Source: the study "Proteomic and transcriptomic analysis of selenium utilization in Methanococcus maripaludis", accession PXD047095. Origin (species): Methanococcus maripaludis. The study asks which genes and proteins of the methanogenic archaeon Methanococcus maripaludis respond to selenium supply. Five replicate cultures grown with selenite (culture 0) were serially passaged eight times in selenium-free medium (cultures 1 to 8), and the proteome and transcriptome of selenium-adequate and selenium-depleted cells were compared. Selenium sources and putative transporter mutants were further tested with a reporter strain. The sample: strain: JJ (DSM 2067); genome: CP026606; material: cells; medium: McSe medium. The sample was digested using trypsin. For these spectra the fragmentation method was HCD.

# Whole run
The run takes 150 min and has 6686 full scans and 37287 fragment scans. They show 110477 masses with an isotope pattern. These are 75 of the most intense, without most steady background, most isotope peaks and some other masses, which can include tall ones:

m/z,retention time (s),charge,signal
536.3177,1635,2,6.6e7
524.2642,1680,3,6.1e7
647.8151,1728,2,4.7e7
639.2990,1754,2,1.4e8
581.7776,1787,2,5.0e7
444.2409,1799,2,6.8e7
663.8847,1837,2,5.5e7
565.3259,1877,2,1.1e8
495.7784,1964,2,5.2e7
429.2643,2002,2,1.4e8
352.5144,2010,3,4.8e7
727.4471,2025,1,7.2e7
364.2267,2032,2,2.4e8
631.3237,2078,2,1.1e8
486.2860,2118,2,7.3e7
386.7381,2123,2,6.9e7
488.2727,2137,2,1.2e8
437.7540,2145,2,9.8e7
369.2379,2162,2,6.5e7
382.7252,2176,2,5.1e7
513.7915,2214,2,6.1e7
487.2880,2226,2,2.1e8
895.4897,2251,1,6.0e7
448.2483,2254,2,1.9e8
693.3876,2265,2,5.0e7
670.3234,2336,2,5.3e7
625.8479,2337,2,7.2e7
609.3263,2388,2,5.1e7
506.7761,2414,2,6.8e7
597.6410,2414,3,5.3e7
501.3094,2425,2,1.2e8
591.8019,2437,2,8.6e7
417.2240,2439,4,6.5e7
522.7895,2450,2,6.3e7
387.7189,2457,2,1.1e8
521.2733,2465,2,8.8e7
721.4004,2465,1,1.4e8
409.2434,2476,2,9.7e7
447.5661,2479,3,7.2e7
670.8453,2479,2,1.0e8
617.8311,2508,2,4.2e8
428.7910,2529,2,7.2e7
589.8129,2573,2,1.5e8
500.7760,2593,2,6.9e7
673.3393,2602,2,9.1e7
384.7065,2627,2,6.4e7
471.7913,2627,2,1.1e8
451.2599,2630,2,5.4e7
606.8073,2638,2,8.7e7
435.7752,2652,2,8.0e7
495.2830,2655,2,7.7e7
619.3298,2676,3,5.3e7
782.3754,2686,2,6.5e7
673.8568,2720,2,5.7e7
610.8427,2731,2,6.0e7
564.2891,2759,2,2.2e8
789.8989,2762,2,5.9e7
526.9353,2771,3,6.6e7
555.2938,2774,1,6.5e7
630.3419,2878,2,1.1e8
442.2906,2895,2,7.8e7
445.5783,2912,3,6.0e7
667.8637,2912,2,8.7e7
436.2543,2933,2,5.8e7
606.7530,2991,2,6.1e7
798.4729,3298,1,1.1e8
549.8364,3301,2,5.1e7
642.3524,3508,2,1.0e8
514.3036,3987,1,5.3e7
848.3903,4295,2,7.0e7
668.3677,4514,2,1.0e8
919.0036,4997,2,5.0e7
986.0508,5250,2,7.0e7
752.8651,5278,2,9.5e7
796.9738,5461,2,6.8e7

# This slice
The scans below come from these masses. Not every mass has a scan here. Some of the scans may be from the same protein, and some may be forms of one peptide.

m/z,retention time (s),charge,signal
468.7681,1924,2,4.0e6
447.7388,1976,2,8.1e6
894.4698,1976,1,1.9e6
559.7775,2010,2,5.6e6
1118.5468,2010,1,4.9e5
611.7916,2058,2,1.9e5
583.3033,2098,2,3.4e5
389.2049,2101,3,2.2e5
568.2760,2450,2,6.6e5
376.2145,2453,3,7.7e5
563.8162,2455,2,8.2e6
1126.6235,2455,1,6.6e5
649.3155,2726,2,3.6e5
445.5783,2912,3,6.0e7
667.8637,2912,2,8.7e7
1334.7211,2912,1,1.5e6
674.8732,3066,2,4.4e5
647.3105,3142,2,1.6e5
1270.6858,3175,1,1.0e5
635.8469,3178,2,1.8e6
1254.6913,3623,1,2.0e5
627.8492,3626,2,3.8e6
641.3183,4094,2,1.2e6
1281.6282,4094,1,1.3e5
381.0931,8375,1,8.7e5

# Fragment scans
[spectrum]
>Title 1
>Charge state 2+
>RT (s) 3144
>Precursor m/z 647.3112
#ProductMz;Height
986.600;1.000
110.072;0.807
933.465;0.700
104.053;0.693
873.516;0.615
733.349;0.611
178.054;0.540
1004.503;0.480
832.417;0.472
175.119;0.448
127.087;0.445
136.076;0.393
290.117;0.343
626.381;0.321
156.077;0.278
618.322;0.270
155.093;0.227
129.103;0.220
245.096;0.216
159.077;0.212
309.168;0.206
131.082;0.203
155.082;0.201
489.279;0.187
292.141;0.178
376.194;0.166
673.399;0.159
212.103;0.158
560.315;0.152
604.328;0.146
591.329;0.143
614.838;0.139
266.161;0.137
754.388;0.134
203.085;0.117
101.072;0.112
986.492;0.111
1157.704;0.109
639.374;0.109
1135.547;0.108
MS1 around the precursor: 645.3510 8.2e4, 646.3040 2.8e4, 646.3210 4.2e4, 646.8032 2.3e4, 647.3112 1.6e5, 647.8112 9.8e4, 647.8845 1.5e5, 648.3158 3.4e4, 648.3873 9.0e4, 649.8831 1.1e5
Best hit: SAMATVDELSGGR [0.99]
What each peak is: 933.465 = y9, 104.053 = M immonium, 733.349 = y7, 1004.503 = y10, 832.417 = y8, 175.119 = y1, 290.117 = b3, 618.322 = y6, 159.077 = b2, 131.082 = a2, 489.279 = y5, 376.194 = y4, 203.085 = internal AM, 986.492 = y10-H2O, 1135.547 = y11

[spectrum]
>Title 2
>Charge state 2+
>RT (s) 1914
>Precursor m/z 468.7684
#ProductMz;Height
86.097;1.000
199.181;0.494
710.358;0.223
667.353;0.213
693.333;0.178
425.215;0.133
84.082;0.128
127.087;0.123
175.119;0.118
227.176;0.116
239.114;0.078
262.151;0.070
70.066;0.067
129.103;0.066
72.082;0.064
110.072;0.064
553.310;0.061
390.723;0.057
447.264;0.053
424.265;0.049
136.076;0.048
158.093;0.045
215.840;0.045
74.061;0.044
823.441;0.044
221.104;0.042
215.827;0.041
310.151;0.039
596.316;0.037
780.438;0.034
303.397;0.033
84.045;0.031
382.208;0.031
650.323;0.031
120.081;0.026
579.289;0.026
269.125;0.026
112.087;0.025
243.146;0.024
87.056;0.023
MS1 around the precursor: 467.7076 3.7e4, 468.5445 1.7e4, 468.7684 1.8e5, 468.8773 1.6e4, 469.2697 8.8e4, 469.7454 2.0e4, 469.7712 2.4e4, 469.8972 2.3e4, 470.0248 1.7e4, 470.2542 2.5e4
Best hit: LLNK[+43.0058]YSR [0.45] or ILNK[+43.0058]YSR [0.45]
Leucine and isoleucine cannot be told apart here.
What each peak is, assuming the first: 86.097 = L/I immonium, 199.181 = a2, 710.358 = y5, 693.333 = y5-NH3, 425.215 = y3, 175.119 = y1, 227.176 = b2, 262.151 = y2, 136.076 = Y immonium, 158.093 = y1-NH3, 823.441 = y6, 596.316 = y4, 579.289 = y4-NH3, 112.087 = R-NH3 immonium, 87.056 = N immonium

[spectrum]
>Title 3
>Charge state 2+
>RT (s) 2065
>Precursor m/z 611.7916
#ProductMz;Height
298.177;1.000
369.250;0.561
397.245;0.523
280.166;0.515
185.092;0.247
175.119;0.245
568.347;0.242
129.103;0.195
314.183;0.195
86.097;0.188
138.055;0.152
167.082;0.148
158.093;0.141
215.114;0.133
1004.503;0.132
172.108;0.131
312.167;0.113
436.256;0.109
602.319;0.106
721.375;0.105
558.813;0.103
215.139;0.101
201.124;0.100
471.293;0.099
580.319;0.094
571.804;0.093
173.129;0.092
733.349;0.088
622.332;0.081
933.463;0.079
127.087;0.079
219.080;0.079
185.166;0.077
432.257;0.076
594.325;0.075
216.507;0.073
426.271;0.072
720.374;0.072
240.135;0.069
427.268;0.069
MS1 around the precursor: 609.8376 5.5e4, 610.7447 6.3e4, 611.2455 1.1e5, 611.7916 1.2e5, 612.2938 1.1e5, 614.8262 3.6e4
Compared with scan 1, this peptide measures about 71.04 Da lighter. The peaks in common include that scan's y1, y7, y9 and y10. Moved by the same mass: that scan's b3 to 219.080 (b2 here).
Best hit: AM[+15.9949]ATVDELSGGR [0.60] or another sequence or form [0.40]
What each peak is: 175.119 = y1, 86.097 = L/I immonium, 158.093 = y1-NH3, 215.114 = y2-NH3, 1004.503 = y10, 733.349 = y7, 933.463 = y9, 219.080 = b2

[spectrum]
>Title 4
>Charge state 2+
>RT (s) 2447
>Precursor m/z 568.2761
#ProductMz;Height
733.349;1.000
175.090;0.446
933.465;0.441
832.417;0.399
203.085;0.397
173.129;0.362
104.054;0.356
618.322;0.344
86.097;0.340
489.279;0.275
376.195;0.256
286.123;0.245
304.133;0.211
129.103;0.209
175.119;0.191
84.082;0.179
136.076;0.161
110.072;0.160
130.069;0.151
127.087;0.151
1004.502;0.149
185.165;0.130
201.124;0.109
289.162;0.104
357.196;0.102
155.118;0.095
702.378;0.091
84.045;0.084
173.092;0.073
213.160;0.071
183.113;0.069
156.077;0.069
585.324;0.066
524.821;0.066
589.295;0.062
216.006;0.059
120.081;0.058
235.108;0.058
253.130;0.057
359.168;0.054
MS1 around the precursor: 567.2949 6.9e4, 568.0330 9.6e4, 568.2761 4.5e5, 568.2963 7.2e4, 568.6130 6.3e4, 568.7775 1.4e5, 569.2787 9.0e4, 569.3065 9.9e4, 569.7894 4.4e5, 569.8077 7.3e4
Compared with scan 1, the neutral mass is about 158.07 Da lighter. Shared peaks include scan 1's y1, y4, y5, y6, y7, y8, y9 and y10.
Best hit: MATVDELSGGR [0.99]
What each peak is: 733.349 = y7, 175.090 = a2, 933.465 = y9, 832.417 = y8, 203.085 = b2, 173.129 = internal TV-CO, 104.054 = M immonium, 618.322 = y6, 86.097 = L/I immonium, 489.279 = y5, 376.195 = y4, 286.123 = b3-H2O, 304.133 = b3, 175.119 = y1, 1004.502 = y10, 201.124 = internal TV, 289.162 = y3, 84.045 = E-H2O immonium, 173.092 = internal AT, 183.113 = internal TV-H2O, 359.168 = y4-NH3

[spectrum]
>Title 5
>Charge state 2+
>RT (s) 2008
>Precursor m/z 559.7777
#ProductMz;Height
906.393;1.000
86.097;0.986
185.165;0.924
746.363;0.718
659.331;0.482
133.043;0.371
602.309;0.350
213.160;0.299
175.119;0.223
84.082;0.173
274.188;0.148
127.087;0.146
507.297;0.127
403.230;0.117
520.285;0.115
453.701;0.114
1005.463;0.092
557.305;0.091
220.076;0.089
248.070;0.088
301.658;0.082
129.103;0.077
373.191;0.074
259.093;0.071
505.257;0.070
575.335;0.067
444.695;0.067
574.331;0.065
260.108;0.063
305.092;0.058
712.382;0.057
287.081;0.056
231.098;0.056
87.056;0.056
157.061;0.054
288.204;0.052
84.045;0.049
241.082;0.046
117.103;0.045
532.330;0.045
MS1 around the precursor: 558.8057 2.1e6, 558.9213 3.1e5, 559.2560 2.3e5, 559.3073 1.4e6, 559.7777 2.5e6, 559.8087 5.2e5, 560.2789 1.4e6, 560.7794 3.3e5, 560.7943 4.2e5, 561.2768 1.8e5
Best hit: IVC[+57.0215]SGPGC[+57.0215]LR [0.99]
What each peak is: 906.393 = y8, 86.097 = L/I immonium, 185.165 = a2, 746.363 = y7, 659.331 = y6, 133.043 = C(cam) immonium, 602.309 = y5, 213.160 = b2, 175.119 = y1, 453.701 = y8++, 1005.463 = y9, 220.076 = internal C[+57.0215]S-CO, 248.070 = internal C[+57.0215]S, 301.658 = y5++, 373.191 = b3, 505.257 = y4, 444.695 = y8-H2O++, 260.108 = internal VC[+57.0215], 305.092 = internal C[+57.0215]SG, 287.081 = internal C[+57.0215]SG-H2O, 288.204 = y2

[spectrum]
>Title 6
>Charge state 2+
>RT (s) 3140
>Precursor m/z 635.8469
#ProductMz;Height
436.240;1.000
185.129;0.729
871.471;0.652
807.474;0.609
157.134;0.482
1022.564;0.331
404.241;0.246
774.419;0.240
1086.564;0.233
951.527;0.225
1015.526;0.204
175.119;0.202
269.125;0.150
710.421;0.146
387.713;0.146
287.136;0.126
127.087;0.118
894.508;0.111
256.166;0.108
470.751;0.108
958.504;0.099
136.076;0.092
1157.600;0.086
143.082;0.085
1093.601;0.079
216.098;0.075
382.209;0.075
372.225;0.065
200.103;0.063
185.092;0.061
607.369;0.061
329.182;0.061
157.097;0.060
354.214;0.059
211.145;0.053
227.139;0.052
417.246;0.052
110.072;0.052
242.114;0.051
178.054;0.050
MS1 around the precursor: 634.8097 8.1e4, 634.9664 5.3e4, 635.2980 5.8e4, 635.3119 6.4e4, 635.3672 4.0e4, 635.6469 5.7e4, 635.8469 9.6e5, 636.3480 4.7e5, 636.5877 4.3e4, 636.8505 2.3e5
Best hit: IAAGSPPM[+15.9949]ILER [0.99]
What each peak is: 436.240 = y7++, 185.129 = b2, 871.471 = y7, 807.474 = y7-CH4SO, 157.134 = a2, 1022.564 = y10-CH4SO, 404.241 = y7-CH4SO++, 774.419 = y6, 1086.564 = y10, 951.527 = y9-CH4SO, 1015.526 = y9, 175.119 = y1, 710.421 = y6-CH4SO, 387.713 = y6++, 287.136 = y2-NH3, 894.508 = y8-CH4SO, 256.166 = b3, 470.751 = y8-H2O++, 958.504 = y8, 1157.600 = y11, 143.082 = internal AA, 1093.601 = y11-CH4SO, 216.098 = internal AGS, 382.209 = b5-H2O, 200.103 = internal AAG, 185.092 = internal SP, 157.097 = internal SP-CO, 417.246 = y3, 242.114 = internal GSP

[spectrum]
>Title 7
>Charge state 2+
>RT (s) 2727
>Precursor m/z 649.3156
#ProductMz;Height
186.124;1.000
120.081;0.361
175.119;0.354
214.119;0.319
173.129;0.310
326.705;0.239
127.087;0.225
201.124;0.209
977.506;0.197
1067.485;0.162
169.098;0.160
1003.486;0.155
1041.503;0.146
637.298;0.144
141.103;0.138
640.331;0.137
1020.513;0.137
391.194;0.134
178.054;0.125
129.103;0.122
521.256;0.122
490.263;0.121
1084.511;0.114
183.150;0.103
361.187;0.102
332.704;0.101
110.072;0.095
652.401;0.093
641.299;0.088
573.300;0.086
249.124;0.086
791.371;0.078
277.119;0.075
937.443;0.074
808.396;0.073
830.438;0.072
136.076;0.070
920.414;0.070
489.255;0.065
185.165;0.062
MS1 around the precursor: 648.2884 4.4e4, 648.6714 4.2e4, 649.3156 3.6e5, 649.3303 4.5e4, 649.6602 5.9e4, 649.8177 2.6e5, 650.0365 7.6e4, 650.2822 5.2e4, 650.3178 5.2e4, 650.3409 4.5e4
Best hit: NVFEK[+43.0058]M[+15.9949]VTDR [0.90]
What each peak is: 186.124 = a2, 120.081 = F immonium, 175.119 = y1, 214.119 = b2, 173.129 = internal VT-CO, 201.124 = internal VT, 1067.485 = y8-NH3, 637.298 = y5, 1020.513 = y8-CH4SO, 391.194 = y3, 490.263 = y4, 1084.511 = y8, 361.187 = b3, 573.300 = y5-CH4SO, 249.124 = internal FE-CO, 791.371 = y6-NH3, 277.119 = internal FE, 937.443 = y7, 808.396 = y6, 920.414 = y7-NH3

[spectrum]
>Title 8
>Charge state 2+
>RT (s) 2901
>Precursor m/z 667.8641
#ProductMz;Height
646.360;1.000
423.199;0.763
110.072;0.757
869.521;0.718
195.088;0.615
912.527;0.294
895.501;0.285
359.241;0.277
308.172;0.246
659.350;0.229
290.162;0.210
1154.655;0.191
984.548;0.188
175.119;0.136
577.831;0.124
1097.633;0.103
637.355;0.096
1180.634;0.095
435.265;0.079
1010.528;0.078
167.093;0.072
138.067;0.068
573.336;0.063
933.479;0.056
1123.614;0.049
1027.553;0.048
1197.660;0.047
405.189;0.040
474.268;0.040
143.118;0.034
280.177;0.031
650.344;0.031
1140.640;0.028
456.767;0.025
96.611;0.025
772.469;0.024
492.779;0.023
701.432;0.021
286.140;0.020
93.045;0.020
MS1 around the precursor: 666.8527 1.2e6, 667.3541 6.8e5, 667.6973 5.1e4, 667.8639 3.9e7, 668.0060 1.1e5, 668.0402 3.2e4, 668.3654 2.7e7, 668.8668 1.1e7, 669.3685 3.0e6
Best hit: no reliable match

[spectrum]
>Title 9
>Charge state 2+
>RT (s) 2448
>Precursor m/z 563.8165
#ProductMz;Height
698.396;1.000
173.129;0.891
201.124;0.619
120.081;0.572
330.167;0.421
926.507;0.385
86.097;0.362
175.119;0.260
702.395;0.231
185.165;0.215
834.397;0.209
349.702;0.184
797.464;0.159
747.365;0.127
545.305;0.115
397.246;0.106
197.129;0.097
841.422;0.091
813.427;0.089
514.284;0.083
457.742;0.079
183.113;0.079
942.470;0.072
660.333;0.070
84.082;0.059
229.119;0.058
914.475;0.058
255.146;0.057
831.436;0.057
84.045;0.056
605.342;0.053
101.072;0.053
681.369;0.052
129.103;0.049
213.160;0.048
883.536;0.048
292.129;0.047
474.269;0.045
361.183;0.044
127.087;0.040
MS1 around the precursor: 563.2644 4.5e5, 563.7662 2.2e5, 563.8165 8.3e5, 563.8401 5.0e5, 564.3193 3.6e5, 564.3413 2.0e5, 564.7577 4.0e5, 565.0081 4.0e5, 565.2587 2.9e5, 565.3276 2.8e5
Best hit: TVEVPANIQR [0.90]
What each peak is: 698.396 = y6, 173.129 = a2, 201.124 = b2, 330.167 = b3, 926.507 = y8, 86.097 = L/I immonium, 175.119 = y1, 349.702 = y6++, 797.464 = y7, 197.129 = internal VP, 183.113 = b2-H2O, 229.119 = internal VE, 84.045 = E-H2O immonium, 101.072 = Q immonium, 681.369 = y6-NH3

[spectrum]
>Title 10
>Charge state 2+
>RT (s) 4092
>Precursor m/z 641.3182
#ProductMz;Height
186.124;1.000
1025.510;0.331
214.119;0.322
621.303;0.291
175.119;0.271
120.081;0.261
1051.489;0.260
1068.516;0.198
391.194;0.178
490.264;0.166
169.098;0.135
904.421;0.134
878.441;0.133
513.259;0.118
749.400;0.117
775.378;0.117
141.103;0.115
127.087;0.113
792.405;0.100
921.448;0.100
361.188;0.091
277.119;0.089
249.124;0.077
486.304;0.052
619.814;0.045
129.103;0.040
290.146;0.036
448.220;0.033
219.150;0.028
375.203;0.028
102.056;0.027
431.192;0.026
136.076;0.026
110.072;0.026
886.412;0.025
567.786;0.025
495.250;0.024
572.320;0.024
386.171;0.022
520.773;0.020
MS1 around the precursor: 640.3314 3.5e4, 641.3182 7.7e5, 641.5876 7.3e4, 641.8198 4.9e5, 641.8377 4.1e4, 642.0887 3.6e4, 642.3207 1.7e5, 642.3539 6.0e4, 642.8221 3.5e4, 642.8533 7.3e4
Relative to scan 7, this peptide measures about 15.99 Da lighter. Shared peaks include that scan's b2, b3, y1, y3 and y4. Moved by the same mass: that scan's y5 to 621.303, y6 to 792.405, y7 to 921.448, y8 to 1068.516.
Best hit: NVFEK[+43.0058]MVTDR [0.90]
What each peak is: 186.124 = a2, 214.119 = b2, 621.303 = y5, 175.119 = y1, 120.081 = F immonium, 1051.489 = y8-NH3, 1068.516 = y8, 391.194 = y3, 490.264 = y4, 904.421 = y7-NH3, 775.378 = y6-NH3, 792.405 = y6, 921.448 = y7, 361.188 = b3, 277.119 = internal FE, 249.124 = internal FE-CO, 290.146 = y2, 448.220 = internal FEK[+43.0058], 102.056 = E immonium

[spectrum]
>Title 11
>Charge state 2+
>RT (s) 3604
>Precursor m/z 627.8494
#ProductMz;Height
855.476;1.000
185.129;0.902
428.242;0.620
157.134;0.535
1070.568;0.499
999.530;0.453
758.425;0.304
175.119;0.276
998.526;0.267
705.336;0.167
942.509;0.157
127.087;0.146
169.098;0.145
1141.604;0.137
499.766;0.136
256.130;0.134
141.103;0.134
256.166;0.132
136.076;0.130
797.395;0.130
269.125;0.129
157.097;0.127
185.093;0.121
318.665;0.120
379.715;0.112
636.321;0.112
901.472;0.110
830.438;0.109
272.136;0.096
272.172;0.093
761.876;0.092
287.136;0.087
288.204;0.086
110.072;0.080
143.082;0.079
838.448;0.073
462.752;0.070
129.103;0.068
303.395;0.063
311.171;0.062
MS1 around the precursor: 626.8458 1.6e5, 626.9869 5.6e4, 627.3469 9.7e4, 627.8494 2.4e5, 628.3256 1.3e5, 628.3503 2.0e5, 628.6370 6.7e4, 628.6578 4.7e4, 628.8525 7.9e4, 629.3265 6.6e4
Compared with scan 6, the neutral mass is about 16.00 Da lighter. The peaks in common include that scan's b2, b3 and y1. Moved by the same mass, divided by the ion's charge: scan 6's y6 to 758.425, y6++ to 379.715, y7 to 855.476, y7++ to 428.242, y8 to 942.509.
Best hit: IAAGSPPMILER [0.99]
What each peak is: 855.476 = y7, 185.129 = b2, 428.242 = y7++, 157.134 = a2, 1070.568 = y10, 999.530 = y9, 758.425 = y6, 175.119 = y1, 942.509 = y8, 1141.604 = y11, 256.166 = b3, 157.097 = internal SP-CO, 185.093 = internal SP, 379.715 = y6++, 287.136 = y2-NH3, 143.082 = internal AA, 838.448 = b9, 462.752 = y8-H2O++

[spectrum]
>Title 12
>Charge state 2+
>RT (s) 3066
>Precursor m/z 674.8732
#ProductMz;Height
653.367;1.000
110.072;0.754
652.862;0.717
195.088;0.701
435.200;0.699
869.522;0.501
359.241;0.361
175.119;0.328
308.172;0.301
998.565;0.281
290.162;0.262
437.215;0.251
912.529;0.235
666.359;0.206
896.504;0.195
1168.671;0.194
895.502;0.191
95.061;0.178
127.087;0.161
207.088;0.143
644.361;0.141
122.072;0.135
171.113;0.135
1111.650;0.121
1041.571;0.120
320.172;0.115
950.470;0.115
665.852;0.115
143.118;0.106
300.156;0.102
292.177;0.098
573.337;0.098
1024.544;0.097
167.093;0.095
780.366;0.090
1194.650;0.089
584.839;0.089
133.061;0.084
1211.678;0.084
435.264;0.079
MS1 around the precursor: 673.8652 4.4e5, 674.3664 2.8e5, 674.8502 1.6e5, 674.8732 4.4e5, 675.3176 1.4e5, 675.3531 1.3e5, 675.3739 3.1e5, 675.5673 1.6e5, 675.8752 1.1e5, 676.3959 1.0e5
Best hit: HGID[+57.0215]PAKVDAIR [0.90]
What each peak is: 110.072 = H immonium, 195.088 = b2, 869.522 = y8, 359.241 = y3, 175.119 = y1, 308.172 = b3, 290.162 = b3-H2O, 666.359 = parent-NH3++, 171.113 = internal GI, 1041.571 = y9, 143.118 = internal GI-CO, 300.156 = internal DAI, 573.337 = y5, 1024.544 = y9-NH3, 167.093 = a2, 1194.650 = y11-NH3, 1211.678 = y11, 435.264 = y8++

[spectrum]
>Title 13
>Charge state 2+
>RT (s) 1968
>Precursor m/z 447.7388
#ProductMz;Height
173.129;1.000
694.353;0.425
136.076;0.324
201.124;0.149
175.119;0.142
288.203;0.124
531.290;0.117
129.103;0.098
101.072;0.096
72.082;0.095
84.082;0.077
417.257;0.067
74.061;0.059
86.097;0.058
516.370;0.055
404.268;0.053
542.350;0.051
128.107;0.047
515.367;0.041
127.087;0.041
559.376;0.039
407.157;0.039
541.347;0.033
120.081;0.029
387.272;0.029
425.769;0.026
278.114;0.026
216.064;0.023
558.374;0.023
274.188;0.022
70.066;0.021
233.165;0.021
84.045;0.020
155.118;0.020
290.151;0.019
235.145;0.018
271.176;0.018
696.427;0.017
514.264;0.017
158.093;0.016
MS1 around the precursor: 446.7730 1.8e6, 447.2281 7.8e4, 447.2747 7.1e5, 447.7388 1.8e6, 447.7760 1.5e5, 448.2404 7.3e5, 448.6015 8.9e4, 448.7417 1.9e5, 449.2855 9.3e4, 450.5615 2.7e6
Best hit: TVYNELR [0.95]
What each peak is: 173.129 = a2, 694.353 = y5, 136.076 = Y immonium, 201.124 = b2, 175.119 = y1, 288.203 = y2, 531.290 = y4, 72.082 = V immonium, 74.061 = a1, 86.097 = L/I immonium, 407.157 = internal YNE, 278.114 = internal YN, 84.045 = E-H2O immonium, 271.176 = y2-NH3, 514.264 = y4-NH3, 158.093 = y1-NH3

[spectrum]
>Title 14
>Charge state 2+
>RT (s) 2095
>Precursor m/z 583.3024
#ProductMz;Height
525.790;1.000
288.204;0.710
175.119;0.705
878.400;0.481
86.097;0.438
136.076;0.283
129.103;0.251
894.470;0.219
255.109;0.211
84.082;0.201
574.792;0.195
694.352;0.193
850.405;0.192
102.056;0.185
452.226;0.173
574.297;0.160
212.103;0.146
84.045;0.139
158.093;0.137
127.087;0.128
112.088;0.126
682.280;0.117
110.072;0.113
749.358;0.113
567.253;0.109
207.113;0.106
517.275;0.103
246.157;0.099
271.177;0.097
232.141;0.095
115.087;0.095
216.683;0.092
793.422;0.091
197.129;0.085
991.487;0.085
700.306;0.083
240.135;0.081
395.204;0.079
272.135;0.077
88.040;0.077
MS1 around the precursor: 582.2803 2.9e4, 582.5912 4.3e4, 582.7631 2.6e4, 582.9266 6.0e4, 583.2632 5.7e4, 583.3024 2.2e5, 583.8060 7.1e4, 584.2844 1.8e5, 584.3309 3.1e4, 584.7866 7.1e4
Compared with scan 13, this peptide measures about 271.13 Da heavier. Recurring here: scan 13's y1, y2 and y5.
Best hit: DRTVYNELR [0.99]
What each peak is: 525.790 = y8++, 288.204 = y2, 175.119 = y1, 878.400 = b7, 86.097 = L/I immonium, 136.076 = Y immonium, 894.470 = y7, 255.109 = b2-NH3, 574.792 = parent-NH3++, 694.352 = y5, 850.405 = a7, 102.056 = E immonium, 574.297 = parent-H2O++, 84.045 = E-H2O immonium, 158.093 = y1-NH3, 112.088 = R-NH3 immonium, 749.358 = b6, 517.275 = y8-NH3++, 271.177 = y2-NH3, 793.422 = y6, 991.487 = b8, 272.135 = b2, 88.040 = a1

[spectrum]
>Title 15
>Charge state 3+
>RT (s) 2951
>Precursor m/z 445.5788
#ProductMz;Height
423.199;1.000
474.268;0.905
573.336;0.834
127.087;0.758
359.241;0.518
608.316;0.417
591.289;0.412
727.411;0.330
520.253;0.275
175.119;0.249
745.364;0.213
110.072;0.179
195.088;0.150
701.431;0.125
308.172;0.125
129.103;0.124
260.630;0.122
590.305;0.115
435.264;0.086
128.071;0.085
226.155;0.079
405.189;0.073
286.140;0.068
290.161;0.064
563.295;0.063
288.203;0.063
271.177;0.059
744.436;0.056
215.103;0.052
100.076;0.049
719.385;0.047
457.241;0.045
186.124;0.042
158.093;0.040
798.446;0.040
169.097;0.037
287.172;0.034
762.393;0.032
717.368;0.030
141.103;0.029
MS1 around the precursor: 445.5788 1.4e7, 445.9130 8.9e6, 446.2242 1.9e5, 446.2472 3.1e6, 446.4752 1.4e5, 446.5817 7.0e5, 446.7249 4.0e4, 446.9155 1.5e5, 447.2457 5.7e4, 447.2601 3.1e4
Compared with scan 12, the neutral mass is about 14.02 Da lighter. The peaks in common include that scan's b2, b3, y1, y3 and y5.
Best hit: HGIDPAK[+43.0058]VDAIR [0.90]
What each peak is: 423.199 = b4, 474.268 = y4, 573.336 = y5, 359.241 = y3, 591.289 = b6, 727.411 = y6-NH3, 520.253 = b5, 175.119 = y1, 745.364 = b7-NH3, 110.072 = H immonium, 195.088 = b2, 308.172 = b3, 260.630 = b5++, 405.189 = b4-H2O, 286.140 = internal GID, 290.161 = b3-H2O, 563.295 = a6, 288.203 = y2, 271.177 = y2-NH3, 744.436 = y6, 215.103 = internal VD, 457.241 = y4-NH3, 158.093 = y1-NH3, 798.446 = y7-NH3, 169.097 = internal PA, 287.172 = y5++, 762.393 = b7, 141.103 = internal PA-CO

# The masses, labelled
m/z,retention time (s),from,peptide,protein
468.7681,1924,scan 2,LLNK[+43.0058]YSR (I or L uncertain),Phytoene dehydrogenase-like protein (A0A8T4CNF2)
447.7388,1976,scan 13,TVYNELR,protein-glutamate O-methyltransferase (A0A7J9P9X8)
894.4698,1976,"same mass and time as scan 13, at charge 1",TVYNELR,protein-glutamate O-methyltransferase (A0A7J9P9X8)
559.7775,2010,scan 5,IVC[+57.0215]SGPGC[+57.0215]LR,Corrinoid ABC transporter substrate-binding protein (A0A2L1CCU7)
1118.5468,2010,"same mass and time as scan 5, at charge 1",IVC[+57.0215]SGPGC[+57.0215]LR,Corrinoid ABC transporter substrate-binding protein (A0A2L1CCU7)
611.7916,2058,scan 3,AM[+15.9949]ATVDELSGGR (uncertain),"mer, if the peptide is right"
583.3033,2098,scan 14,DRTVYNELR,protein-glutamate O-methyltransferase (A0A7J9P9X8)
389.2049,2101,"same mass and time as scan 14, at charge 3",DRTVYNELR,protein-glutamate O-methyltransferase (A0A7J9P9X8)
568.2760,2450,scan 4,MATVDELSGGR,mer
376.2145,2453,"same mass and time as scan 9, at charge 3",TVEVPANIQR,Corrinoid ABC transporter substrate-binding protein (A0A2L1CCU7)
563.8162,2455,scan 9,TVEVPANIQR,Corrinoid ABC transporter substrate-binding protein (A0A2L1CCU7)
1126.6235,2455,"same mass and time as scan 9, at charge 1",TVEVPANIQR,Corrinoid ABC transporter substrate-binding protein (A0A2L1CCU7)
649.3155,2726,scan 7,NVFEK[+43.0058]M[+15.9949]VTDR,protein-glutamate O-methyltransferase (A0A7J9P9X8)
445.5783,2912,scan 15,HGIDPAK[+43.0058]VDAIR,mer
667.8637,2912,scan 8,no label,-
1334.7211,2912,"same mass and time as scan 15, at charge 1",HGIDPAK[+43.0058]VDAIR,mer
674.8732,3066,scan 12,HGID[+57.0215]PAKVDAIR,mer
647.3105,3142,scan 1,SAMATVDELSGGR,mer
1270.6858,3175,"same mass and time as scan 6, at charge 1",IAAGSPPM[+15.9949]ILER,mer
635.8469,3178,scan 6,IAAGSPPM[+15.9949]ILER,mer
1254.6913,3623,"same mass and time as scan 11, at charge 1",IAAGSPPMILER,mer
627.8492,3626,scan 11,IAAGSPPMILER,mer
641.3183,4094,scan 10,NVFEK[+43.0058]MVTDR,protein-glutamate O-methyltransferase (A0A7J9P9X8)
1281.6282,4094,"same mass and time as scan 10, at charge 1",NVFEK[+43.0058]MVTDR,protein-glutamate O-methyltransferase (A0A7J9P9X8)
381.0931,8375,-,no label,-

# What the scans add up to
- Scans 1, 4, 6, 11, 12 and 15: 4 peptides of 5,10-methylenetetrahydromethanopterin reductase (mer, A0A7J9P8K4). These scans cover residues 75-87 and 225-248 of its 320 residues. Scan 3 may belong here too.
- Scans 5 and 9: 2 peptides of Corrinoid ABC transporter substrate-binding protein (HNP94_000552, A0A2L1CCU7). These scans cover residues 46-65 of its 374 residues.
- Scans 7, 10, 13 and 14: 3 peptides of protein-glutamate O-methyltransferase (HNP87_000805, A0A7J9P9X8). These scans cover residues 76-94 of its 270 residues.